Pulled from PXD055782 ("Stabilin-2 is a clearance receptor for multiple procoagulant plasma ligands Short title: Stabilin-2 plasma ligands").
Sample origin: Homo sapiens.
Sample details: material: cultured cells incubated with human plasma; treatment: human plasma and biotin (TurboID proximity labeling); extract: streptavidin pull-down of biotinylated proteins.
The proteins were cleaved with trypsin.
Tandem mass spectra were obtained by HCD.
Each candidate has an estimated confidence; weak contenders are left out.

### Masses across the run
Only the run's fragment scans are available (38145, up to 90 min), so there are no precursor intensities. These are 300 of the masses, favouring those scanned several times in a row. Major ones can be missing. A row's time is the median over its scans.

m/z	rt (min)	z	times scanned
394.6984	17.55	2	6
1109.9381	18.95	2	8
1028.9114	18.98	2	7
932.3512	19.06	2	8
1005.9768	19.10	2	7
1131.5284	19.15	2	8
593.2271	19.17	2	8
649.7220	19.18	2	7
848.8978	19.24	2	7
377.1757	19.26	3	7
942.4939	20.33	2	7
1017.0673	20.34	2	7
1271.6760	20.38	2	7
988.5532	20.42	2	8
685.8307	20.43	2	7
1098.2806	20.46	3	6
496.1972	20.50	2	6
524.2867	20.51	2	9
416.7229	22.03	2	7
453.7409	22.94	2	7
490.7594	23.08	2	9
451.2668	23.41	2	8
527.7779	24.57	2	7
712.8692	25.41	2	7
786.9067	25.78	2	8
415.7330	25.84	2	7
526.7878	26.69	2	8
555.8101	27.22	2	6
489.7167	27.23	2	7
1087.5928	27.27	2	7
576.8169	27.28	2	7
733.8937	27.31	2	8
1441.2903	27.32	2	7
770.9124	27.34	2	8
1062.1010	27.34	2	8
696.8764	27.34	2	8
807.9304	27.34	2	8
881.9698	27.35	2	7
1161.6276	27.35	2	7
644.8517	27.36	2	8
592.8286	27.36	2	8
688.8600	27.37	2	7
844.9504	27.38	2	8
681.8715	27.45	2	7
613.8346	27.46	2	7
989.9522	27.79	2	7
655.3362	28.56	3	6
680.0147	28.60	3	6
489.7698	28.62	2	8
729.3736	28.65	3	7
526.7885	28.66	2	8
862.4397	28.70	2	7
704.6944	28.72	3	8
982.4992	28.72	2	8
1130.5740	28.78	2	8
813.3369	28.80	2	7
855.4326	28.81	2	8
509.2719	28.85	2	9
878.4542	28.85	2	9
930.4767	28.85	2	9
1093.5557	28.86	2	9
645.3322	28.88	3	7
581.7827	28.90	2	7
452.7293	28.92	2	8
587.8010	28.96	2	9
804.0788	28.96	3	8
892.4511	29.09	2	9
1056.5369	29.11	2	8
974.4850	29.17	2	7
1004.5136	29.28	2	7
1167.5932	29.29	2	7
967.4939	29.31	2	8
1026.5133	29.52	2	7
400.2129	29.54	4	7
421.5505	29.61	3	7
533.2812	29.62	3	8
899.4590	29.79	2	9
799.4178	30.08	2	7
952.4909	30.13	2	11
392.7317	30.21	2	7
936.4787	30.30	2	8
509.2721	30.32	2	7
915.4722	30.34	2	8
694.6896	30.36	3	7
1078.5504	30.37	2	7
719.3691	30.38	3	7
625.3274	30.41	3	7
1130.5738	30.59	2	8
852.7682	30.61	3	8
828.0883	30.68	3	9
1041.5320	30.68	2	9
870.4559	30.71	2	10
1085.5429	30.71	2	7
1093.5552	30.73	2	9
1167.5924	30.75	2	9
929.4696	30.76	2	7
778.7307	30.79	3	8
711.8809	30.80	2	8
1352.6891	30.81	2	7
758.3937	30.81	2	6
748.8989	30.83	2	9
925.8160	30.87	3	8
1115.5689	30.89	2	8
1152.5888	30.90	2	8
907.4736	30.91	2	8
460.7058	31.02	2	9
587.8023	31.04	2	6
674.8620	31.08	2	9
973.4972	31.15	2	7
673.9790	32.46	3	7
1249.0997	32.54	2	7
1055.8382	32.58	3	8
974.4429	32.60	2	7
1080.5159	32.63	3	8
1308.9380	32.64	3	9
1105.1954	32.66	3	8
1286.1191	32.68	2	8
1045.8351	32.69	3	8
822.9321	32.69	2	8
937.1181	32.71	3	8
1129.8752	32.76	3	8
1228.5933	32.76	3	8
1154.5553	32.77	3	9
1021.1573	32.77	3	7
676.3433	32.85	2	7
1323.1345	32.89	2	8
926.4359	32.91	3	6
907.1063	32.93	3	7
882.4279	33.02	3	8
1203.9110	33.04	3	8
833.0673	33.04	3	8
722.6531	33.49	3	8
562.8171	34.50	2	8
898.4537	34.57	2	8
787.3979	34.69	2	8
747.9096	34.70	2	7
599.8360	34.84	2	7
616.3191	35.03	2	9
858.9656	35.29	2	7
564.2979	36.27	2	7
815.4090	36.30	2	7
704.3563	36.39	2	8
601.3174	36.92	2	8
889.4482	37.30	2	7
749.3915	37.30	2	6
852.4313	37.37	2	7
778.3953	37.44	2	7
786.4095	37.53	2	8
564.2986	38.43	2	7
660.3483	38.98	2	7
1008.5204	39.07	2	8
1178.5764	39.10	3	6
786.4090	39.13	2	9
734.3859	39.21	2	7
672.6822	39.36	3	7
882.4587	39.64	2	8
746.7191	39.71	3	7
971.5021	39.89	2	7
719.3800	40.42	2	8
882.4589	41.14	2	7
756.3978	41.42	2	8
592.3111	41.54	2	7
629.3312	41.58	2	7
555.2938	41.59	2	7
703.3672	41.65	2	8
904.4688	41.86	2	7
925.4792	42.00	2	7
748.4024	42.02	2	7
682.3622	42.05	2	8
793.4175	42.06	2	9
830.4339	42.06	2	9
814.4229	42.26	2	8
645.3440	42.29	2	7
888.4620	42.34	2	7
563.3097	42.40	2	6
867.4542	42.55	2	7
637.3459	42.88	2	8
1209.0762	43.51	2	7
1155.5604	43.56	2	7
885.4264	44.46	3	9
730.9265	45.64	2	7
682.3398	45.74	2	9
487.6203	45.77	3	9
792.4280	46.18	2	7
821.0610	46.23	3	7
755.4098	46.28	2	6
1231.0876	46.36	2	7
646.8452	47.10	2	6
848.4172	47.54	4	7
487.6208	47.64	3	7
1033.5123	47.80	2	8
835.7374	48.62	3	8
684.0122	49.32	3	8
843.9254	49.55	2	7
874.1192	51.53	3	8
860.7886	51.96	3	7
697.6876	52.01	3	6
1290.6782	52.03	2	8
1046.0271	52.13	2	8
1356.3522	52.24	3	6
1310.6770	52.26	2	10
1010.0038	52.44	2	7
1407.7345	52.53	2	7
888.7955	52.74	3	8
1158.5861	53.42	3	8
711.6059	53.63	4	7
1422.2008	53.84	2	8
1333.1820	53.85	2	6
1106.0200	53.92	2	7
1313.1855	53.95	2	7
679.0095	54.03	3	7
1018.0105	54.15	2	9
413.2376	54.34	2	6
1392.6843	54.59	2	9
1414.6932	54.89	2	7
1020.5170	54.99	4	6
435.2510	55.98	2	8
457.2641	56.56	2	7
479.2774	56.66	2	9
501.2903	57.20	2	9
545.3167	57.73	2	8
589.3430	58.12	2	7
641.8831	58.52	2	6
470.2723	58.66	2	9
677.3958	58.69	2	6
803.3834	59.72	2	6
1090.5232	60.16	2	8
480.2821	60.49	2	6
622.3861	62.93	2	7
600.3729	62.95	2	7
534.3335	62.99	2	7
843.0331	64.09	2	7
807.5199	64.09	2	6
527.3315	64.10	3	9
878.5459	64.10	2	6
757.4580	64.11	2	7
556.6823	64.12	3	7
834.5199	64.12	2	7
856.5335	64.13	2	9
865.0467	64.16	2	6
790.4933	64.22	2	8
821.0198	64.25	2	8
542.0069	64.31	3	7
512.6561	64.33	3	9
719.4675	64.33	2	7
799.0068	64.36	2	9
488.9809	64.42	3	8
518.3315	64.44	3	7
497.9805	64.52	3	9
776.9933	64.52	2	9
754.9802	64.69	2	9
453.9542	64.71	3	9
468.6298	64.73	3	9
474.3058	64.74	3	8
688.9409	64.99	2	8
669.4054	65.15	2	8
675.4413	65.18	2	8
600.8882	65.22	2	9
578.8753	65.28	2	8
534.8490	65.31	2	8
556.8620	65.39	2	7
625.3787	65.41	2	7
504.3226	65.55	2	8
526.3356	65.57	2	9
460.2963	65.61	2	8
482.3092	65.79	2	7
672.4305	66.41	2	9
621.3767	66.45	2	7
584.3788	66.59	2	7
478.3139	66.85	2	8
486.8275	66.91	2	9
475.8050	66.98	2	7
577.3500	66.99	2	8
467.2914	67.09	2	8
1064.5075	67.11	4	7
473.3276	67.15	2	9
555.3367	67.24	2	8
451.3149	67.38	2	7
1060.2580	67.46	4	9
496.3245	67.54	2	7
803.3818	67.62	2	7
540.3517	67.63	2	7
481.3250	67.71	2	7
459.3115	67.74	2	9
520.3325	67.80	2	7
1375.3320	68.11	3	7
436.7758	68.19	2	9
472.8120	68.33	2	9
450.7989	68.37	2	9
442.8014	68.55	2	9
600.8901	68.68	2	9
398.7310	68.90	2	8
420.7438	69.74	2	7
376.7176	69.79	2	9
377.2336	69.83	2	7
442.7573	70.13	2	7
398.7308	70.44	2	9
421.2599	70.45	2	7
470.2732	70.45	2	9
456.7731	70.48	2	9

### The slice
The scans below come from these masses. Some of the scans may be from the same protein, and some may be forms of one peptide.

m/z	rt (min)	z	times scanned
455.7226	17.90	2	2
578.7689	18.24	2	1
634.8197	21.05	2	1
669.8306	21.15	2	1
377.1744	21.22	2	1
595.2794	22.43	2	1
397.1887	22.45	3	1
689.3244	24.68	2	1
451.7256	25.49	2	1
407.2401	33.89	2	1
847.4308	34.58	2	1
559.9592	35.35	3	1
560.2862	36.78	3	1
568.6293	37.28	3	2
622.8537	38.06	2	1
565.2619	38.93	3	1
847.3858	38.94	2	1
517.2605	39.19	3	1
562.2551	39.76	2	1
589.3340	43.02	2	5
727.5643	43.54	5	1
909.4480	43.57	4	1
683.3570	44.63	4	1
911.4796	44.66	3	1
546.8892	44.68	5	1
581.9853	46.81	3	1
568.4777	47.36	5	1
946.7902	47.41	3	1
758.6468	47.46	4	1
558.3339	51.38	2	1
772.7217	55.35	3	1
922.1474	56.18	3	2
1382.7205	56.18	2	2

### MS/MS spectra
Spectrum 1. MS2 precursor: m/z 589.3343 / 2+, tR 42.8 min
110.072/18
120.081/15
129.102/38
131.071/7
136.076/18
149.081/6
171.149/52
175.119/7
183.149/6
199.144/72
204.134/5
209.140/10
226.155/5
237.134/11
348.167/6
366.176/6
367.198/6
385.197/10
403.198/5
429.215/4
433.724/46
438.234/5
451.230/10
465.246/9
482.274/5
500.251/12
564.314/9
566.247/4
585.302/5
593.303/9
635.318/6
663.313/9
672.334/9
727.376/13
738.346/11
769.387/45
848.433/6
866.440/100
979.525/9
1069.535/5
Likeliest peptide: VVIPPSFAYGK
Estimated confidence: confident, 99%
Other contenders: none
Ion assignments: y2 204.134, y3 367.198, y4 438.234, y5 585.302, y6 672.334, y7 769.387, y7 2+ 385.197, y8 866.440, y8 2+ 433.724, y9 979.525, b2 199.144, y1-H2O 129.102, y8-H2O 848.433, a2 171.149, PSFA internal 403.198, PPSF internal 429.215, PPSFA internal 500.251, PPSFAY internal 663.313, Imm-F 120.081, Imm-Y 136.076

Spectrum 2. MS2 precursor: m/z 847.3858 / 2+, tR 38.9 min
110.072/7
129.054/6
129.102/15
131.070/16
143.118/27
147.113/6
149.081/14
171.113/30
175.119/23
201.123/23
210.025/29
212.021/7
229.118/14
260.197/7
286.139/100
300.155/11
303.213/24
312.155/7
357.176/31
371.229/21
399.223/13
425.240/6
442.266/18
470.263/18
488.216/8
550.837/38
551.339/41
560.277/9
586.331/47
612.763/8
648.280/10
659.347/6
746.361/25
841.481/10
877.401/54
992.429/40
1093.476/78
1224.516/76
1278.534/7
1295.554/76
Likeliest peptide: GLDIAMTDMC[Carbamidomethyl]PGEKR
Estimated confidence: confident, 99%
Other contenders: none
Ion assignments: y1 175.119, y2 303.213, y5 586.331, y6 746.361, y7 877.401, y8 992.429, y9 1093.476, y10 1224.516, y10 2+ 612.763, y11 1295.554, y11 2+ 648.280, b2 171.113, b3 286.139, b4 399.223, b5 470.263, y11-NH3 1278.534, a2 143.118, a4 371.229, a5 442.266, LD-CO internal 201.123, LD internal 229.118, DIA internal 300.155

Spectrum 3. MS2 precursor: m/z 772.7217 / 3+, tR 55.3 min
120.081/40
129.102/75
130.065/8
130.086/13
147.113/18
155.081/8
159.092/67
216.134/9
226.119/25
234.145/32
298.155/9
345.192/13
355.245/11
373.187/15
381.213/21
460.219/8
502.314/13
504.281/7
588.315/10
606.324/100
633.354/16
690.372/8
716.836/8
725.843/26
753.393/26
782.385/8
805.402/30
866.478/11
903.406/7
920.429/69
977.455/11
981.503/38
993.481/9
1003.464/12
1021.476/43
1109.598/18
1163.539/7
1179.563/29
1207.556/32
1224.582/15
Likeliest peptide: RVVFMGDDTWKDLFPGAFSK
Estimated confidence: confident, 99%
Other contenders: none
Ion assignments: y1 147.113, y2 234.145, y3 381.213, y6 606.324, y7 753.393, y8 866.478, y9 981.503, y10 1109.598, b3 355.245, b4 502.314, b5 633.354, b6 690.372, b7 805.402, b8 920.429, b9 1021.476, b10 1207.556, b12 2+ 725.843, b13 2+ 782.385, y1-H2O 129.102, y1-NH3 130.086, y2-H2O 216.134, y6-H2O 588.315, b2-NH3 2+ 120.081, b8-NH3 903.406, b9-H2O 1003.464, b12-H2O 2+ 716.836, a9 993.481, a10 1179.563, PG internal 155.081, PGA internal 226.119, FPGA internal 373.187, PGAFS internal 460.219, KDLF internal 504.281, Imm-W 159.092

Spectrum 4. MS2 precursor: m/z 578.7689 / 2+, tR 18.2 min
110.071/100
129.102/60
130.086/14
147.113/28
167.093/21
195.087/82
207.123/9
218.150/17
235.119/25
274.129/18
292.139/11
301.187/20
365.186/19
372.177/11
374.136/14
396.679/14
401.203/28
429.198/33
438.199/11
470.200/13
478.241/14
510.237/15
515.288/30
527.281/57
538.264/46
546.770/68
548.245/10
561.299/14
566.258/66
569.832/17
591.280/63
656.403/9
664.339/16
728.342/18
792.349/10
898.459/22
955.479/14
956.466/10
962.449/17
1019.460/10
Likeliest peptide: HGPHHPEM[Oxidation]AK
Estimated confidence: confident, 99%
Other contenders: none
Ion assignments: y1 147.113, y2 218.150, y3 365.186, y5 591.280, y6 728.342, y8 962.449, y9 1019.460, y9 2+ 510.237, b2 195.087, b3 292.139, b4 429.198, b5 566.258, b7 792.349, b7 2+ 396.679, b8 2+ 470.200, y1-H2O 129.102, y1-NH3 130.086, y3-CH4SO 301.187, y5-CH4SO 527.281, y6-CH4SO 664.339, y9-CH4SO 955.479, y9-CH4SO 2+ 478.241, b3-H2O 274.129, b5-H2O 548.245, a2 167.093, a4 401.203, a5 538.264, precursor-CH4SO 2+ 546.770, PH-CO internal 207.123, PH internal 235.119, PHH internal 372.177, PEM[Oxidation] internal 374.136, Imm-H 110.071

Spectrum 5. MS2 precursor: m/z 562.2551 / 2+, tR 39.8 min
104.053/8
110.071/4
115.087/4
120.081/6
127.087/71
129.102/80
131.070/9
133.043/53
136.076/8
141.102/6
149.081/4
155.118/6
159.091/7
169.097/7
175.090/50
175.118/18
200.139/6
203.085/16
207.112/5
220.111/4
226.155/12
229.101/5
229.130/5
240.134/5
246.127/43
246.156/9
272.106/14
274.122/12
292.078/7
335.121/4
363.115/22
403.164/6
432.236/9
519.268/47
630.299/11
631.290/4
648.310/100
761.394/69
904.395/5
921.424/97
Likeliest peptide: AMC[Carbamidomethyl]IESWAR
Estimated confidence: confident, 99%
Other contenders: none
Ion assignments: y1 175.118, y2 246.156, y3 432.236, y4 519.268, y5 648.310, y6 761.394, y7 921.424, b2 203.085, b3 363.115, y2-NH3 229.130, y5-H2O 630.299, y5-NH3 631.290, y7-NH3 904.395, a2 175.090, a3 335.121, C[Carbamidomethyl]I-CO internal 246.127, C[Carbamidomethyl]I internal 274.122, MC[Carbamidomethyl] internal 292.078, C[Carbamidomethyl]IE internal 403.164, Imm-M 104.053, Imm-C(cam) 133.043, Imm-W 159.091

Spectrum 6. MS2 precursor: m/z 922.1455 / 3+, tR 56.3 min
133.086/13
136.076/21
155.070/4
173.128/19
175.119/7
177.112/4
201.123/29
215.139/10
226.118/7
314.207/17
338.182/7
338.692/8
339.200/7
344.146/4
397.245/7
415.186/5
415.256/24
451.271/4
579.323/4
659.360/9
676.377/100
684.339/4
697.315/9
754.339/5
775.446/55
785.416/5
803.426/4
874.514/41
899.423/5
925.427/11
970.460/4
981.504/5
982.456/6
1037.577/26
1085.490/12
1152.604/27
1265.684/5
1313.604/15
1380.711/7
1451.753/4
Likeliest peptide: TVLTPFSGPPTSQADLDYVVPQIYR
Estimated confidence: confident, 99%
Other contenders: none
Ion assignments: y1 175.119, y2 338.182, y3 451.271, y4 579.323, y5 676.377, y5 2+ 338.692, y6 775.446, y7 874.514, y8 1037.577, y9 1152.604, y10 1265.684, y11 1380.711, y12 1451.753, y17 2+ 981.504, b2 201.123, b3 314.207, b4 415.256, b8 803.426, b4-H2O 397.245, b8-H2O 785.416, a2 173.128, LT internal 215.139, PQ internal 226.118, PQI internal 339.200, DLD internal 344.146, Imm-Y 136.076

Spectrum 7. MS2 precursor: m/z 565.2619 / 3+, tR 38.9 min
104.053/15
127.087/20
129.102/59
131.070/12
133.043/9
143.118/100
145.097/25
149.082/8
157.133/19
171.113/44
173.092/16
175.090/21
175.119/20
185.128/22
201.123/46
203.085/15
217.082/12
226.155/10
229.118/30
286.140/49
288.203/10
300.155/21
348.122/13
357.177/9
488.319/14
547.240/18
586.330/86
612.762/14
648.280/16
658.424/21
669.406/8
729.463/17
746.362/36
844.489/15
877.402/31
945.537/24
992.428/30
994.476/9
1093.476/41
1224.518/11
The same neutral mass as scan 2, in a different charge state and at about the same time. The peaks in common include scan 2's y5, y6, y7, y8, y9, y10, y10 2+ and y11 2+.
Likeliest peptide: GLDIAMTDMC[Carbamidomethyl]PGEKR
Estimated confidence: confident, 99%
Other contenders: none
Ion assignments: y1 175.119, y5 586.330, y6 746.362, y7 877.402, y8 992.428, y9 1093.476, y9 2+ 547.240, y10 1224.518, y10 2+ 612.762, y11 2+ 648.280, b2 171.113, b3 286.140, a2 143.118, IA-CO internal 157.133, AM-CO internal 175.090, IA internal 185.128, LD-CO internal 201.123, AM internal 203.085, TD internal 217.082, LD internal 229.118, DIA internal 300.155, MTD internal 348.122, Imm-M 104.053, Imm-C(cam) 133.043

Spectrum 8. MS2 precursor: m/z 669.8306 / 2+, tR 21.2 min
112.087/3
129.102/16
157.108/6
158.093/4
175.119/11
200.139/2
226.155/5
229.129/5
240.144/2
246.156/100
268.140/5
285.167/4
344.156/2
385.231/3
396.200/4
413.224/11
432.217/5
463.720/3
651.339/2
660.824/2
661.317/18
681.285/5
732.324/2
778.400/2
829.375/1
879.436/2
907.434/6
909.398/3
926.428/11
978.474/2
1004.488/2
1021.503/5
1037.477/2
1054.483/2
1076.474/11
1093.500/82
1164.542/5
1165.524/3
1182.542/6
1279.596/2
Likeliest peptide: RQQPPGNEADAR
Estimated confidence: confident, 99%
Other contenders: none
Ion assignments: y1 175.119, y2 246.156, y4 432.217, y7 732.324, y8 829.375, y9 926.428, y9 2+ 463.720, y10 1054.483, y11 1182.542, b2 285.167, b3 413.224, b7 778.400, b8 907.434, b9 978.474, b10 1093.500, b11 1164.542, y1-H2O 157.108, y1-NH3 158.093, y2-NH3 229.129, y3-NH3 344.156, y9-NH3 909.398, y10-NH3 1037.477, y11-NH3 1165.524, b2-NH3 268.140, b3-NH3 396.200, b10-NH3 1076.474, a3 385.231, a8 879.436, precursor-H2O 2+ 660.824, precursor-NH3 2+ 661.317, Imm-R-NH3 112.087

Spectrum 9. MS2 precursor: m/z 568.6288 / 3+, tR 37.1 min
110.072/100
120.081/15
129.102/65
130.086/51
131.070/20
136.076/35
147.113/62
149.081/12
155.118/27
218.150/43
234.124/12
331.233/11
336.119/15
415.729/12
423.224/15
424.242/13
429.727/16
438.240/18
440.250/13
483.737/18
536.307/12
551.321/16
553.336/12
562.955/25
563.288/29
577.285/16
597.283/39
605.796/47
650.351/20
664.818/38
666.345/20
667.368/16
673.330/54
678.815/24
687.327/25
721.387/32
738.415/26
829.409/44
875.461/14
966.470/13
Likeliest peptide: [Delta:H(2)C(2)]-KGDLLNAHYDGYLAK
Estimated confidence: fairly confident, 90%
Other contenders: none
Ion assignments: y1 147.113, y2 218.150, y3 331.233, y5 551.321, y6 666.345, y7 829.409, y8 966.470, y8 2+ 483.737, b1 155.118, b4 440.250, b5 553.336, b7 738.415, b8 2+ 438.240, b10 2+ 577.285, b11 2+ 605.796, b12 2+ 687.327, y1-H2O 129.102, y1-NH3 130.086, b4-NH3 423.224, b5-NH3 536.307, b6-NH3 650.351, b7-NH3 721.387, b8-NH3 2+ 429.727, b11-NH3 2+ 597.283, b12-NH3 2+ 678.815, precursor-NH3 3+ 562.955, YDG internal 336.119, Imm-H 110.072, Imm-Y 136.076, precursor-NH3 3+ iso1 563.288

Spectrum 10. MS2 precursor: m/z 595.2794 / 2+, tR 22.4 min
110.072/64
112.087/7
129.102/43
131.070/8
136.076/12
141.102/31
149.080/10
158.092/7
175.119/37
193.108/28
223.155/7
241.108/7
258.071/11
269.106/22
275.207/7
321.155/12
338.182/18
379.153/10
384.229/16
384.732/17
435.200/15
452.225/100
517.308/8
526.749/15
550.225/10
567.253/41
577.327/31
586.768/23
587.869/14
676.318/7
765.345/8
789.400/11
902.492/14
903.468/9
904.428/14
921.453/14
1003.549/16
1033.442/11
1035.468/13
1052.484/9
Likeliest peptide: HMQEEFRGR
Estimated confidence: fairly confident, 90%
Other contenders: none
Ion assignments: y1 175.119, y7 921.453, y8 1052.484, y8 2+ 526.749, b2 269.106, y1-NH3 158.092, y7-NH3 904.428, y7-H2O 2+ 452.225, y8-NH3 1035.468, b3-H2O 379.153, a2 241.108, precursor-NH3 2+ 586.768, Imm-H 110.072, Imm-R-NH3 112.087

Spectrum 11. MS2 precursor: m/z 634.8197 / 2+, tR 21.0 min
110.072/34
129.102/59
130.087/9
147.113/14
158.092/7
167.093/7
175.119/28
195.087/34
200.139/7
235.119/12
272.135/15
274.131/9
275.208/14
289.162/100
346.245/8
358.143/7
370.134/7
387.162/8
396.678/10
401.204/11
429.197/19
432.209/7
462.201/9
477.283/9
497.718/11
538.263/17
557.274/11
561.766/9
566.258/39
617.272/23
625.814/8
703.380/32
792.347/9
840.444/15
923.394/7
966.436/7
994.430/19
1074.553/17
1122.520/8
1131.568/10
Relative to scan 4, this peptide measures about 112.10 Da heavier. Recurring here: scan 4's b2, b4, b5, b7, b7 2+ and y1. Shifted by that mass: that scan's y3 to 477.283 (y4 here), y5 to 703.380 (y6 here), y6 to 840.444 (y7 here), y8 to 1074.553 (y9 here), y9 to 1131.568 (y10 here).
Likeliest peptide: HGPHHPEMAKK
Estimated confidence: confident, 99%
Other contenders: none
Ion assignments: y1 147.113, y2 275.208, y3 346.245, y4 477.283, y6 703.380, y7 840.444, y9 1074.553, y10 1131.568, b2 195.087, b4 429.197, b5 566.258, b7 792.347, b7 2+ 396.678, b8 923.394, b8 2+ 462.201, b9 994.430, b9 2+ 497.718, b10 1122.520, b10 2+ 561.766, y1-H2O 129.102, y1-NH3 130.087, b3-H2O 274.131, a2 167.093, a4 401.204, a5 538.263, a9 966.436, precursor-H2O 2+ 625.814, AK internal 200.139, PH internal 235.119, PEM internal 358.143, PEMAK internal 557.274, Imm-H 110.072

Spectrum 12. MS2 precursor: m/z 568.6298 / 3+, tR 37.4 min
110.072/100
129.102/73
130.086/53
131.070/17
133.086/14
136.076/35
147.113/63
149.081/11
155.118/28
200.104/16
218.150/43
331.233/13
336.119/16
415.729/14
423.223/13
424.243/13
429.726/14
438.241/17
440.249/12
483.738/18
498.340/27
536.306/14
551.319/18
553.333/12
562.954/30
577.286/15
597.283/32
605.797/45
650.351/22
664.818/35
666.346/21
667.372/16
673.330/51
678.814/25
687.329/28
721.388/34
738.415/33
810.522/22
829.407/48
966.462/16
Same precursor as scan 9 and at about the same time. Shared peaks include scan 9's y1, y2, y3, y5, y6, y7, y8 and y8 2+.
Likeliest peptide: [Delta:H(2)C(2)]-KGDLLNAHYDGYLAK
Estimated confidence: fairly confident, 85%
Other contenders: none
Ion assignments: y1 147.113, y2 218.150, y3 331.233, y5 551.319, y6 666.346, y7 829.407, y8 966.462, y8 2+ 483.738, b1 155.118, b4 440.249, b5 553.333, b6 667.372, b7 738.415, b8 2+ 438.241, b10 2+ 577.286, b11 2+ 605.797, b12 2+ 687.329, y1-H2O 129.102, y1-NH3 130.086, b4-NH3 423.223, b5-NH3 536.306, b6-NH3 650.351, b7-NH3 721.388, b8-NH3 2+ 429.726, b11-NH3 2+ 597.283, b12-NH3 2+ 678.814, precursor-NH3 3+ 562.954, YDG internal 336.119, Imm-H 110.072, Imm-Y 136.076

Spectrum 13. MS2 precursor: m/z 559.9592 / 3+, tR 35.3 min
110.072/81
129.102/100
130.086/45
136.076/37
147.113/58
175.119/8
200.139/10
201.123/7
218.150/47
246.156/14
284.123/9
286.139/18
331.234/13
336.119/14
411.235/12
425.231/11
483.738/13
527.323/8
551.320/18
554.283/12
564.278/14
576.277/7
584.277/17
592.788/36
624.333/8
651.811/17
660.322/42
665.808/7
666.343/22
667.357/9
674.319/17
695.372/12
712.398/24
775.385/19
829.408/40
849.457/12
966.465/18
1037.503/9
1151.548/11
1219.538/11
Compared with scan 9, this peptide measures about 26.01 Da lighter. Shared peaks include that scan's y1, y2, y3, y5, y6, y7, y8 and y8 2+. Moved by the same mass, divided by the ion's charge: scan 9's b5 to 527.323, b7 to 712.398, b8 2+ to 425.231, b10 2+ to 564.278, b11 2+ to 592.788.
Likeliest peptide: KGDLLNAHYDGYLAK
Estimated confidence: confident, 99%
Other contenders: none
Ion assignments: y1 147.113, y2 218.150, y3 331.234, y5 551.320, y6 666.343, y7 829.408, y8 966.465, y8 2+ 483.738, y9 1037.503, y10 1151.548, y10 2+ 576.277, y14 2+ 775.385, b5 527.323, b7 712.398, b8 849.457, b8 2+ 425.231, b10 2+ 564.278, b11 2+ 592.788, b12 2+ 674.319, y1-H2O 129.102, y1-NH3 130.086, y2-H2O 200.139, y2-NH3 201.123, b3-NH3 284.123, b6-NH3 624.333, b7-NH3 695.372, b11-NH3 2+ 584.277, b12-NH3 2+ 665.808, precursor-NH3 3+ 554.283, GDL internal 286.139, YDG internal 336.119, Imm-H 110.072, Imm-Y 136.076

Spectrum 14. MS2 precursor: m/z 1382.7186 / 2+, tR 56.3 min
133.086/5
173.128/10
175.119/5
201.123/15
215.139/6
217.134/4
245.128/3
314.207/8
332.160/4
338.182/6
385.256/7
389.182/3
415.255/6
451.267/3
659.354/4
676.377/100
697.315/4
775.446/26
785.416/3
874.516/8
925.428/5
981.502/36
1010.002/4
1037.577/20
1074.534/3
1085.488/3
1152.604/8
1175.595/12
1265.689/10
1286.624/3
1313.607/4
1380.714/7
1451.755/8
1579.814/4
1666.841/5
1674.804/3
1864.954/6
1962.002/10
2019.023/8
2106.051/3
Same neutral mass as scan 6, in a different charge state and at about the same time. The peaks in common include scan 6's y6, y7, y8, y9, y10, y11, y12 and y17 2+.
Likeliest peptide: TVLTPFSGPPTSQADLDYVVPQIYR
Estimated confidence: confident, 99%
Other contenders: none
Ion assignments: y1 175.119, y2 338.182, y3 451.267, y5 676.377, y6 775.446, y7 874.516, y8 1037.577, y9 1152.604, y10 1265.689, y11 1380.714, y12 1451.755, y13 1579.814, y14 1666.841, y16 1864.954, y17 1962.002, y17 2+ 981.502, y18 2019.023, y19 2106.051, y21 2+ 1175.595, b2 201.123, b3 314.207, b4 415.255, y5-NH3 659.354, b8-H2O 785.416, a2 173.128, LT internal 215.139, PF-CO internal 217.134, PF internal 245.128, PFS internal 332.160, PFSG internal 389.182

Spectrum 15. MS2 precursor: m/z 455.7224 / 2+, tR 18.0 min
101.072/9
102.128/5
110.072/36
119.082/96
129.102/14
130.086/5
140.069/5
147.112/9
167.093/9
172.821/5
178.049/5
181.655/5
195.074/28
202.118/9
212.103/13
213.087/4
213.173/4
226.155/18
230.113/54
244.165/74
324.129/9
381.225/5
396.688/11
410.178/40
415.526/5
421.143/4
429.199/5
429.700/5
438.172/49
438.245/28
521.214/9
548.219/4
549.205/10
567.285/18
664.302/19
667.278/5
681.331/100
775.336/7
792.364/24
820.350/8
Likeliest peptide: TQNEGHPK
Estimated confidence: confident, 99%
Other contenders: none
Ion assignments: y1 147.112, y2 244.165, y3 381.225, y4 438.245, y5 567.285, y6 681.331, b2 230.113, b6 667.278, y1-H2O 129.102, y1-NH3 130.086, y2-H2O 226.155, y6-NH3 664.302, y7-NH3 792.364, y7-NH3 2+ 396.688, b2-H2O 212.103, b2-NH3 213.087, a2 202.118, EGH internal 324.129, NEGH internal 438.172, Imm-Q 101.072, Imm-H 110.072

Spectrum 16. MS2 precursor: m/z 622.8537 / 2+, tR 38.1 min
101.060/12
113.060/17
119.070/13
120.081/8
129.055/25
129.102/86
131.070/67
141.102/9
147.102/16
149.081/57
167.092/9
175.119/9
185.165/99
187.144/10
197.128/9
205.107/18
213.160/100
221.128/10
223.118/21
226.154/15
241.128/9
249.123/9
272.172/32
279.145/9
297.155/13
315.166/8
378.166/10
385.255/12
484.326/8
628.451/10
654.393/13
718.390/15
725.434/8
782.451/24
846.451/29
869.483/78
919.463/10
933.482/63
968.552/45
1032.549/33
Likeliest peptide: VLVSGASM[Oxidation]VLPR
Estimated confidence: confident, 99%
Other contenders: none
Ion assignments: y1 175.119, y2 272.172, y3 385.255, y4 484.326, y6 718.390, y8 846.451, y9 933.482, y10 1032.549, b2 213.160, y6-CH4SO 654.393, y7-CH4SO 725.434, y8-CH4SO 782.451, y9-CH4SO 869.483, y10-CH4SO 968.552, a2 185.165, VSGA internal 315.166

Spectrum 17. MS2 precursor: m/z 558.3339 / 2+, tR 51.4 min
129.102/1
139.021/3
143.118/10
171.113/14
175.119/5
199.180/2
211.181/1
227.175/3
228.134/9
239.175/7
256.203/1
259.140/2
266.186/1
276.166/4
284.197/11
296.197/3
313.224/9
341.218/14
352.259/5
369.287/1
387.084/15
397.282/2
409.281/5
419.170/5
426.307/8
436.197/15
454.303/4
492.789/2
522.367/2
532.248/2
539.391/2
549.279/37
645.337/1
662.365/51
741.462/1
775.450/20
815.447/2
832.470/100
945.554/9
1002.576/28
Likeliest peptide: LGIGLLLC[Carbamidomethyl]TR
Estimated confidence: confident, 99%
Other contenders: none
Ion assignments: y1 175.119, y2 276.166, y3 436.197, y4 549.279, y5 662.365, y6 775.450, y7 832.470, y8 945.554, y9 1002.576, b2 171.113, b3 284.197, b4 341.218, b5 454.303, y2-NH3 259.140, y3-NH3 419.170, y5-NH3 645.337, y7-NH3 815.447, y9-H2O 2+ 492.789, b3-H2O 266.186, a2 143.118, a3 256.203, a4 313.224, a5 426.307, LL-CO internal 199.180, LL internal 227.175, GIG internal 228.134, IGLL internal 397.282

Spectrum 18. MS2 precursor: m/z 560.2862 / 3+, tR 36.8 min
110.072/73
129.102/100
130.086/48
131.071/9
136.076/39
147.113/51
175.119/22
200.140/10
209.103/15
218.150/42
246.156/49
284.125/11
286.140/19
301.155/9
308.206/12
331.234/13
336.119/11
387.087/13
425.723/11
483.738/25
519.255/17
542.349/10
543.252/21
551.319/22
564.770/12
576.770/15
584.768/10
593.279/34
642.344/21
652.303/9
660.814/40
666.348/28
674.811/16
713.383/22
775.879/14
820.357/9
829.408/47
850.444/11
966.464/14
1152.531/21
Against scan 13, this peptide measures about 0.98 Da heavier. The peaks in common include scan 13's y1, y2, y3, y5, y6, y7, y8 and y8 2+. Shifted by that mass, divided by the ion's charge: scan 13's b7 to 713.383, b8 to 850.444, b8 2+ to 425.723, b10 2+ to 564.770, b11 2+ to 593.279.
Likeliest peptide: KGDLLN[Deamidated]AHYDGYLAK
Estimated confidence: confident, 99%
Other contenders: none
Ion assignments: y1 147.113, y2 218.150, y3 331.234, y5 551.319, y6 666.348, y7 829.408, y8 966.464, y8 2+ 483.738, y9 2+ 519.255, y10 1152.531, y10 2+ 576.770, y14 2+ 775.879, b6 642.344, b7 713.383, b8 850.444, b8 2+ 425.723, b10 2+ 564.770, b11 2+ 593.279, b12 2+ 674.811, y1-H2O 129.102, y1-NH3 130.086, y2-H2O 200.140, b3-NH3 284.125, b11-NH3 2+ 584.768, AH internal 209.103, GDL internal 286.140, YDG internal 336.119, Imm-H 110.072, Imm-Y 136.076

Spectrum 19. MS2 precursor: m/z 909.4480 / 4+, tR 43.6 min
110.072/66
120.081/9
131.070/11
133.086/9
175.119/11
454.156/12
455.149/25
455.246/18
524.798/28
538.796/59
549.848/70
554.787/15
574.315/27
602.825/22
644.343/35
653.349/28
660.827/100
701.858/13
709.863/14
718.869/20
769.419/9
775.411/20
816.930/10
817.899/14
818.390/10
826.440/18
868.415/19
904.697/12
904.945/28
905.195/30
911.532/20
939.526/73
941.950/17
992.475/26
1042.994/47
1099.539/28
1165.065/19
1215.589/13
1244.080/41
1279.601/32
Likeliest peptide: IIRQEEGLHAGTMLTTFTAQDPDRYMQQNIR selected as M+1
Estimated confidence: confident, 99%
Other contenders: none
Ion assignments: y1 175.119, y8 2+ 554.787, y10 2+ 660.827, y14 2+ 868.415, y15 2+ 941.950, y16 2+ 992.475, y17 2+ 1042.994, y18 2+ 1099.539, y19 2+ 1165.065, y20 2+ 1215.589, y22 2+ 1279.601, b6 769.419, b7 826.440, b8 939.526, b9 2+ 538.796, b10 2+ 574.315, b11 2+ 602.825, b12 2+ 653.349, b13 2+ 718.869, b14 2+ 775.411, b12-H2O 2+ 644.343, b13-H2O 2+ 709.863, b15-H2O 2+ 816.930, a8 911.532, precursor-H2O 4+ 904.697, precursor-NH3 4+ 904.945, Imm-H 110.072, Imm-F 120.081, precursor-NH3 4+ iso1 905.195

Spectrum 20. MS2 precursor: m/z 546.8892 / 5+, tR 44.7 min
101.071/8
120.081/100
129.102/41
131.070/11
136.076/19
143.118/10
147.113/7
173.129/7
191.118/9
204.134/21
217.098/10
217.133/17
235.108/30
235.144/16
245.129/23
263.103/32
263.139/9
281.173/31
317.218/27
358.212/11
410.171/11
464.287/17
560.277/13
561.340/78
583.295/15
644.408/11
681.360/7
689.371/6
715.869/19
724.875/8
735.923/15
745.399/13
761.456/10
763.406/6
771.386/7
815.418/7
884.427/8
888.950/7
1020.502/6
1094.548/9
Likeliest peptide: FDFAQPQHSHVPREPPVSLPFLGK
Estimated confidence: fairly confident, 90%
Other contenders: none
Ion assignments: y1 147.113, y2 204.134, y3 317.218, y4 464.287, y5 561.340, y5 2+ 281.173, y7 761.456, b2 263.103, b3 410.171, y1-H2O 129.102, a2 235.108, PF-CO internal 217.133, PF internal 245.129, LPF internal 358.212, Imm-Q 101.071, Imm-F 120.081

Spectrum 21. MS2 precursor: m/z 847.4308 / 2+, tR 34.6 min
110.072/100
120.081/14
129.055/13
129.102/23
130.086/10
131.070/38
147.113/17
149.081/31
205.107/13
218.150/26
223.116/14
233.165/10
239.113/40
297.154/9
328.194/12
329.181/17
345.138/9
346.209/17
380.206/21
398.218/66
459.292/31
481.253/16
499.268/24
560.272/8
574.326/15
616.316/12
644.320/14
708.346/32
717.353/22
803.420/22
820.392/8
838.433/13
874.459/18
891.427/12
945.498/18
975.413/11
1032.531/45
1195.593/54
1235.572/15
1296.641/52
Likeliest peptide: FLHTYSAATQDLQAK
Estimated confidence: confident, 99%
Other contenders: none
Ion assignments: y1 147.113, y2 218.150, y3 346.209, y4 459.292, y5 574.326, y7 803.420, y8 874.459, y9 945.498, y10 1032.531, y11 1195.593, y12 1296.641, y13 2+ 717.353, b3 398.218, b4 499.268, b7 820.392, b8 891.427, b11 1235.572, y1-H2O 129.102, y1-NH3 130.086, y3-NH3 329.181, y13-H2O 2+ 708.346, b3-H2O 380.206, b4-H2O 481.253, b5-H2O 644.320, a2 233.165, precursor-H2O 2+ 838.433, HT internal 239.113, TQD internal 345.138, Imm-H 110.072, Imm-F 120.081

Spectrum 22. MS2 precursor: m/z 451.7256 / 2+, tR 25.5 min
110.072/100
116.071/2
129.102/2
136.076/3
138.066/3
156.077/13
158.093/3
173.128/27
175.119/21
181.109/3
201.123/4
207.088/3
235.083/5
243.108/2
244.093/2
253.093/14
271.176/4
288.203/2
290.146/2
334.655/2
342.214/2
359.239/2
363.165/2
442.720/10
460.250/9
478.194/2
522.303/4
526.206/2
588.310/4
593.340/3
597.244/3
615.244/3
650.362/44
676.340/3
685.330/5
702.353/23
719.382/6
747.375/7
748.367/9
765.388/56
Likeliest peptide: HN[Deamidated]GAYALR
Estimated confidence: confident, 99%
Other contenders: none
Ion assignments: y1 175.119, y2 288.203, y3 359.239, y4 522.303, y5 593.340, y6 650.362, y7 765.388, b2 253.093, y1-NH3 158.093, y2-NH3 271.176, y3-NH3 342.214, y7-NH3 748.367, b2-H2O 235.083, b5-H2O 526.206, b6-H2O 597.244, precursor-H2O 2+ 442.720, N[Deamidated]GA internal 244.093, GAYA internal 363.165, Imm-H 110.072, Imm-Y 136.076

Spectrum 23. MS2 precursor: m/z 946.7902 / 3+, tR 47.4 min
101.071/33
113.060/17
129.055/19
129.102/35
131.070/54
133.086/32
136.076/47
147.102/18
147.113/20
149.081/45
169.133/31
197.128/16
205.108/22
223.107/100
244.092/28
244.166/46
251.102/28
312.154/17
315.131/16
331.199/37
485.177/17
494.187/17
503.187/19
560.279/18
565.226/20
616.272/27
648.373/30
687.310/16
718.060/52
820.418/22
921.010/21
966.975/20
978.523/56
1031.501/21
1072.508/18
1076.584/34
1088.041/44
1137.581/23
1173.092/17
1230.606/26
Likeliest peptide: SYQDAVLEDIFKKNDHDGDGFISPK
Estimated confidence: confident, 99%
Other contenders: none
Ion assignments: y1 147.113, y2 244.166, y3 331.199, y6 648.373, y8 820.418, y10 1072.508, y17 2+ 966.975, y18 2+ 1031.501, y19 2+ 1088.041, y20 2+ 1137.581, y21 2+ 1173.092, y22 2+ 1230.606, b2 251.102, b4 494.187, b5 565.226, y1-H2O 129.102, a2 223.107, QD internal 244.092, QDA internal 315.131, Imm-Q 101.071, Imm-Y 136.076

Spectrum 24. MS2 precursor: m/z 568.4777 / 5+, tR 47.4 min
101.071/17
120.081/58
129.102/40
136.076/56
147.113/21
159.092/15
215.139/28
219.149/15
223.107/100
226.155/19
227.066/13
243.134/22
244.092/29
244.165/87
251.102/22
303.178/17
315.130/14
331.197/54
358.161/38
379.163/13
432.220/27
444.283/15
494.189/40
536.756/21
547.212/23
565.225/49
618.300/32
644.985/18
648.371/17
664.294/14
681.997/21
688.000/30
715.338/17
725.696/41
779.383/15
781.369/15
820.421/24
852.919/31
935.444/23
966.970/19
Same neutral mass as scan 23, in a different charge state and at about the same time. Recurring here: that scan's b4, b5, y1, y2, y3, y6, y8 and y17 2+.
Likeliest peptide: SYQDAVLEDIFKKNDHDGDGFISPK
Estimated confidence: confident, 99%
Other contenders: none
Ion assignments: y1 147.113, y2 244.165, y3 331.197, y4 444.283, y6 648.371, y8 820.421, y9 935.444, y10 2+ 536.756, y13 2+ 715.338, y14 2+ 779.383, y15 2+ 852.919, y17 2+ 966.970, y17 3+ 644.985, y18 3+ 688.000, y19 3+ 725.696, b2 251.102, b3 379.163, b4 494.189, b5 565.225, b6 664.294, y1-H2O 129.102, y2-H2O 226.155, b5-H2O 547.212, a2 223.107, LE-CO internal 215.139, LE internal 243.134, QD internal 244.092, QDA internal 315.130, LED internal 358.161, Imm-Q 101.071, Imm-F 120.081, Imm-Y 136.076

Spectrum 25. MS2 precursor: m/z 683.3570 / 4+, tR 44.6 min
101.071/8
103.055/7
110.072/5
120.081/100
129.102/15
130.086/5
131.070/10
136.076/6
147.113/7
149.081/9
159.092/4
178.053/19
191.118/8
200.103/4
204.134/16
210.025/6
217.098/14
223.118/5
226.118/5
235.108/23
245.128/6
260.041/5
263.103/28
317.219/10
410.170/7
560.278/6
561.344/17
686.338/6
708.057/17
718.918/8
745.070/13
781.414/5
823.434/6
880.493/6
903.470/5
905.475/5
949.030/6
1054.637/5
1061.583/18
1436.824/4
Same neutral mass as scan 20, at another charge and at about the same time. The peaks in common include scan 20's b2, b3, y1, y2, y3 and y5.
Likeliest peptide: FDFAQPQHSHVPREPPVSLPFLGK
Estimated confidence: confident, 99%
Other contenders: none
Ion assignments: y1 147.113, y2 204.134, y3 317.219, y5 561.344, y10 1054.637, y13 1436.824, y13 2+ 718.918, y16 2+ 880.493, y17 2+ 949.030, y19 2+ 1061.583, y19 3+ 708.057, b2 263.103, b3 410.170, b18 3+ 686.338, y1-H2O 129.102, y1-NH3 130.086, a2 235.108, AQ internal 200.103, QP internal 226.118, PF internal 245.128, Imm-Q 101.071, Imm-H 110.072, Imm-F 120.081

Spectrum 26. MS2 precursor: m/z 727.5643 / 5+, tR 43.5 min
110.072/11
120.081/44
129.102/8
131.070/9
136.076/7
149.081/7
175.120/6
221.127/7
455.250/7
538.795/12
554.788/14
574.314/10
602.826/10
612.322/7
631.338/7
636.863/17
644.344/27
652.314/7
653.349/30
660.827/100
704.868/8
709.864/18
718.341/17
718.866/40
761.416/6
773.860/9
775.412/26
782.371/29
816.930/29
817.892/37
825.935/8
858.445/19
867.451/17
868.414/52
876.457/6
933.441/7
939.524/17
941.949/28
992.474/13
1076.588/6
Likeliest peptide: IIRQEEGLHAGTMLTTFTAQDPDRYMQQNIR
Estimated confidence: confident, 99%
Other contenders: none
Ion assignments: y1 175.120, y8 2+ 554.788, y10 2+ 660.827, y11 2+ 718.341, y12 2+ 782.371, y13 2+ 817.892, y14 2+ 868.414, y15 2+ 941.949, y16 2+ 992.474, b8 939.524, b9 1076.588, b9 2+ 538.795, b10 2+ 574.314, b11 2+ 602.826, b12 2+ 653.349, b13 2+ 718.866, b14 2+ 775.412, b15 2+ 825.935, b16 2+ 876.457, y10-NH3 2+ 652.314, y12-NH3 2+ 773.860, y15-NH3 2+ 933.441, b12-H2O 2+ 644.344, b13-H2O 2+ 709.864, b15-H2O 2+ 816.930, b16-H2O 2+ 867.451, Imm-H 110.072, Imm-F 120.081, Imm-Y 136.076

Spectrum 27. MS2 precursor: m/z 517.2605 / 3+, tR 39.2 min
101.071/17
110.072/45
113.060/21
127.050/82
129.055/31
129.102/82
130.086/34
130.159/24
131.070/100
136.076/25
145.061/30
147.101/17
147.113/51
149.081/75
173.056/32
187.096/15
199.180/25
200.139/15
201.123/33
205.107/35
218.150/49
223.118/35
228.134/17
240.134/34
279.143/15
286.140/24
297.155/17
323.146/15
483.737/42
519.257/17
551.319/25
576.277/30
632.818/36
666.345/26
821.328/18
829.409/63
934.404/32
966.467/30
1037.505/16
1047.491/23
Against scan 13, this peptide measures about 128.10 Da lighter. The peaks in common include scan 13's y2, y5, y6, y7, y8, y8 2+, y9 and y10 2+.
Likeliest peptide: GDLLNAHYDGYLAK
Estimated confidence: confident, 99%
Other contenders: none
Ion assignments: y1 147.113, y2 218.150, y5 551.319, y6 666.345, y7 829.409, y8 966.467, y8 2+ 483.737, y9 1037.505, y9 2+ 519.257, y10 2+ 576.277, y11 2+ 632.818, b2 173.056, b3 286.140, y1-H2O 129.102, y1-NH3 130.086, y2-H2O 200.139, y2-NH3 201.123, a2 145.061, LN internal 228.134, NAH internal 323.146, Imm-H 110.072, Imm-Y 136.076

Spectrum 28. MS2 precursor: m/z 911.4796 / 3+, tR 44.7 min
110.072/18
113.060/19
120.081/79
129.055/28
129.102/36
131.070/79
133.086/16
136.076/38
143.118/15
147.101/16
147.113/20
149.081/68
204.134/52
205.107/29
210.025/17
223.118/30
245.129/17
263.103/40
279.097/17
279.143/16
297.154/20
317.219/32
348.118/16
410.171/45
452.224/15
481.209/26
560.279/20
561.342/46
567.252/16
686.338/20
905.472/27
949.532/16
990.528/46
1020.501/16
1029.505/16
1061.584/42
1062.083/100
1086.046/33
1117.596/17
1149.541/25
Likeliest peptide: FDFAQPQHSHVPREPPVSLPFLGK selected as M+2
Estimated confidence: fairly confident, 85%
Other contenders: none
Ion assignments: y1 147.113, y2 204.134, y3 317.219, y5 561.342, y19 2+ 1061.584, b2 263.103, b3 410.171, b4 481.209, y1-H2O 129.102, AQP internal 297.154, PQHSHV internal 686.338, Imm-H 110.072, Imm-F 120.081, y19 2+ iso1 1062.083

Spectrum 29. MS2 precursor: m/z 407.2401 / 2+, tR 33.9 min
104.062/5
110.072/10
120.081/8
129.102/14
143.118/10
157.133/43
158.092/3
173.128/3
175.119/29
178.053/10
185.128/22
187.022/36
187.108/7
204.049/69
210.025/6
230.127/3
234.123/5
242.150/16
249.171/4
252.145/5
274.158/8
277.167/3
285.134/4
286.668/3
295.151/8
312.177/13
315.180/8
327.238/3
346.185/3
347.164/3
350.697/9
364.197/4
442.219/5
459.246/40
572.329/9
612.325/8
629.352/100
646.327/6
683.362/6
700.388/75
Likeliest peptide: LAGLFHR
Estimated confidence: confident, 99%
Other contenders: none
Ion assignments: y1 175.119, y2 312.177, y3 459.246, y4 572.329, y4 2+ 286.668, y5 629.352, y5 2+ 315.180, y6 700.388, y6 2+ 350.697, b2 185.128, b3 242.150, y1-NH3 158.092, y2-NH3 295.151, y3-NH3 442.219, y5-NH3 612.325, y6-NH3 683.362, a2 157.133, FH internal 285.134, Imm-H 110.072, Imm-F 120.081

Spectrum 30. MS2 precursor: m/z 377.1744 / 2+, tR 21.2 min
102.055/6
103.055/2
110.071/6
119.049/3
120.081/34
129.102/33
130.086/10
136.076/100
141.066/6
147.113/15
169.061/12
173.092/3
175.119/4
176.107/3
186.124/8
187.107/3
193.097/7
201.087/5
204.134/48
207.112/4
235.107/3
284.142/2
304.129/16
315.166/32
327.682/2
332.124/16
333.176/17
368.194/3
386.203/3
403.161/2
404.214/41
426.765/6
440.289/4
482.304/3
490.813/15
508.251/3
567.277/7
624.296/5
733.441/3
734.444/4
Likeliest peptide: EGYAEGK
Estimated confidence: confident, 99%
Other contenders: none
Ion assignments: y1 147.113, y2 204.134, y3 333.176, y4 404.214, y5 567.277, y5 2+ 284.142, y6 624.296, y1-H2O 129.102, y1-NH3 130.086, y2-H2O 186.124, y2-NH3 187.107, y3-H2O 315.166, y4-H2O 386.203, b2-H2O 169.061, b3-H2O 332.124, b4-H2O 403.161, a1 102.055, AE-CO internal 173.092, AE internal 201.087, YA-CO internal 207.112, YA internal 235.107, Imm-Y 136.076

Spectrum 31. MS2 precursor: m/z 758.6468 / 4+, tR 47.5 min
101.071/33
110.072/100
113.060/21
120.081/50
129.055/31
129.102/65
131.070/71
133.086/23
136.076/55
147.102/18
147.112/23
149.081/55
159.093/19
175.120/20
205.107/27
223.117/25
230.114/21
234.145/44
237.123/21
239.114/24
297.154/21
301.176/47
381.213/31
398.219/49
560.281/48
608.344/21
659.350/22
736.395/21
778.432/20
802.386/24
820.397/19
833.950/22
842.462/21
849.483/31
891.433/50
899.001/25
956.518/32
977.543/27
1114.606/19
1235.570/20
Relative to scan 21, this peptide measures about 1337.71 Da heavier. Shared peaks include that scan's b3, b7, b8, b11 and y1.
Likeliest peptide: FLHTYSAATQDLQAKELHQLQNLFSK
Estimated confidence: confident, 99%
Other contenders: none
Ion assignments: y1 147.112, y2 234.145, y3 381.213, y5 608.344, y6 736.395, y7 849.483, y8 977.543, y9 1114.606, y13 2+ 778.432, y14 2+ 842.462, y15 2+ 899.001, y16 2+ 956.518, b3 398.219, b7 820.397, b8 891.433, b11 1235.570, y1-H2O 129.102, y14-NH3 2+ 833.950, b7-H2O 802.386, TQ internal 230.114, HT internal 239.114, Imm-Q 101.071, Imm-H 110.072, Imm-F 120.081, Imm-Y 136.076

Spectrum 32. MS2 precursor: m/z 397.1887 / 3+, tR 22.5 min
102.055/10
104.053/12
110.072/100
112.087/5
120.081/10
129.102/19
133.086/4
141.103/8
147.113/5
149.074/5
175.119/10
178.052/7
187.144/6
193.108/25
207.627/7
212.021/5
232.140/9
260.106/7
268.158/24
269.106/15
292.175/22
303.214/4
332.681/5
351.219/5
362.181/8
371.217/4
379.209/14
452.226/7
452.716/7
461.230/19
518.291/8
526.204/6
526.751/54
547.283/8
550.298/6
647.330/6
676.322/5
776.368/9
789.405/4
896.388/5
Same neutral mass as scan 10, in a different charge state and at about the same time. The peaks in common include that scan's b2, y1 and y8 2+.
Likeliest peptide: HMQEEFRGR
Estimated confidence: confident, 99%
Other contenders: none
Ion assignments: y1 175.119, y2 232.140, y4 2+ 268.158, y5 2+ 332.681, y7 2+ 461.230, y8 2+ 526.751, b2 269.106, b4 526.204, y3-NH3 371.217, y5-NH3 647.330, y6-NH3 776.368, y7-H2O 2+ 452.226, y7-NH3 2+ 452.716, MQ internal 260.106, Imm-E 102.055, Imm-M 104.053, Imm-H 110.072, Imm-R-NH3 112.087, Imm-F 120.081

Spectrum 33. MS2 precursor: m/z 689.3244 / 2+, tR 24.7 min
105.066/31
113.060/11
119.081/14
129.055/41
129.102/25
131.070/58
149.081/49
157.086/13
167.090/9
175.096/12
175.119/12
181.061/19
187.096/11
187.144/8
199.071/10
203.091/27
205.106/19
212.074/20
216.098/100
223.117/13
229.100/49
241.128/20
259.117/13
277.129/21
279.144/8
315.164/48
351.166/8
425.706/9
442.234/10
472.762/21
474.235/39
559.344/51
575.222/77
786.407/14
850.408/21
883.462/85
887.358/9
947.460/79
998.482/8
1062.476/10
Likeliest peptide: SQVDPPTTTM[Oxidation]QR selected as M+1
Estimated confidence: tentative, 60%
Other contenders: none
Ion assignments: y1 175.119, y7 850.408, y7 2+ 425.706, y8 947.460, y8 2+ 474.235, y9 1062.476, b2 216.098, b3 315.164, y7-CH4SO 786.407, y8-CH4SO 883.462, y8-CH4SO 2+ 442.234, b2-NH3 199.071

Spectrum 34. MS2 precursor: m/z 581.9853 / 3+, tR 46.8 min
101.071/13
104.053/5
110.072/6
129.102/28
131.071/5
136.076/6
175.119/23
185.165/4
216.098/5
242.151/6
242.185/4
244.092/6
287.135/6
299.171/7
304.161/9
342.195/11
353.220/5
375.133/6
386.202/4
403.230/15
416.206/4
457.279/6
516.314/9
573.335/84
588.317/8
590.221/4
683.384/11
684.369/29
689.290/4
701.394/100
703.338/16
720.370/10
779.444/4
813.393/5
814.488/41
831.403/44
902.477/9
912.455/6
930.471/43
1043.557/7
Likeliest peptide: KLSQMDQVIQGLVER
Estimated confidence: confident, 99%
Other contenders: none
Ion assignments: y1 175.119, y2 304.161, y3 403.230, y4 516.314, y5 573.335, y6 701.394, b2 242.185, b4 457.279, b5 588.317, b6 703.338, b7 831.403, b7 2+ 416.206, b8 930.471, b9 1043.557, y2-NH3 287.135, y3-NH3 386.202, y6-H2O 683.384, y6-NH3 684.369, y6-H2O 2+ 342.195, b7-H2O 813.393, b8-H2O 912.455, a8 902.477, SQ internal 216.098, IQ internal 242.151, DQ internal 244.092, IQG internal 299.171, QMD internal 375.133, Imm-Q 101.071, Imm-M 104.053

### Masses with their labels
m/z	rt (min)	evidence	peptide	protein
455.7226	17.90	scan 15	TQNEGHPK	FKBP7
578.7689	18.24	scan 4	HGPHHPEM[Oxidation]AK	PIGO
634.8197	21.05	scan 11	HGPHHPEMAKK	PIGO
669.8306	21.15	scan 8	RQQPPGNEADAR	PIGO
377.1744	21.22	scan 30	EGYAEGK	FKBP7
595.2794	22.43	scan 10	HMQEEFRGR	PIGO
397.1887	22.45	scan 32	HMQEEFRGR	PIGO
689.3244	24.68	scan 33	SQVDPPTTTM[Oxidation]QR selected as M+1 (uncertain)	PIGO, if the peptide is right
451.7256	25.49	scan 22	HN[Deamidated]GAYALR	PIGO
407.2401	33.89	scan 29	LAGLFHR	PIGO
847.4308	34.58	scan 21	FLHTYSAATQDLQAK	PIGO
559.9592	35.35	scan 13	KGDLLNAHYDGYLAK	FKBP7
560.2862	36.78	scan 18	KGDLLN[Deamidated]AHYDGYLAK	FKBP7
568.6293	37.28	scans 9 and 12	[Delta:H(2)C(2)]-KGDLLNAHYDGYLAK	FKBP7
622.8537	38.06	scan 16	VLVSGASM[Oxidation]VLPR	PIGO
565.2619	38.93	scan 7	GLDIAMTDMC[Carbamidomethyl]PGEKR	FKBP7
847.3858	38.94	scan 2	GLDIAMTDMC[Carbamidomethyl]PGEKR	FKBP7
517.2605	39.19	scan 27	GDLLNAHYDGYLAK	FKBP7
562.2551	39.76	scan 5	AMC[Carbamidomethyl]IESWAR	PIGO
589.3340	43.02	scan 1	VVIPPSFAYGK	FKBP7
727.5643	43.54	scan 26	IIRQEEGLHAGTMLTTFTAQDPDRYMQQNIR	CDH2
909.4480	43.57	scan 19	IIRQEEGLHAGTMLTTFTAQDPDRYMQQNIR selected as M+1	CDH2
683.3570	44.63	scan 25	FDFAQPQHSHVPREPPVSLPFLGK	PIGO
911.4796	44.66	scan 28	FDFAQPQHSHVPREPPVSLPFLGK selected as M+2	PIGO
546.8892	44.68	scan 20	FDFAQPQHSHVPREPPVSLPFLGK	PIGO
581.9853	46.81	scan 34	KLSQMDQVIQGLVER	PIGO
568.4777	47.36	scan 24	SYQDAVLEDIFKKNDHDGDGFISPK	FKBP7
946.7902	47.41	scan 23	SYQDAVLEDIFKKNDHDGDGFISPK	FKBP7
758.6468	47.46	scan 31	FLHTYSAATQDLQAKELHQLQNLFSK	PIGO
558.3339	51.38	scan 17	LGIGLLLC[Carbamidomethyl]TR	PIGO
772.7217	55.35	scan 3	RVVFMGDDTWKDLFPGAFSK	PIGO
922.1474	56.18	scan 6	TVLTPFSGPPTSQADLDYVVPQIYR	PIGO
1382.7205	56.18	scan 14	TVLTPFSGPPTSQADLDYVVPQIYR	PIGO

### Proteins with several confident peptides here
- Scans 1, 2, 7, 9, 12, 13, 15, 18, 23, 24, 27 and 30: 7 peptides of Peptidyl-prolyl cis-trans isomerase FKBP7 (FKBP7, Q9Y680). These scans cover residues 52-66, 76-83, 95-109, 111-128 and 188-212 of its 222 residues.
- Scans 3, 4, 5, 6, 8, 10, 11, 14, 16, 17, 20, 21, 22, 25, 28, 29, 31, 32 and 34: 15 peptides of GPI ethanolamine phosphate transferase 3, catalytic subunit (PIGO, Q8TEQ8). These scans cover residues 80-103, 173-192, 241-265, 377-402, 437-445, 616-640, 734-745, 778-811 and 972-983 of its 1089 residues. Scan 33 may belong here too.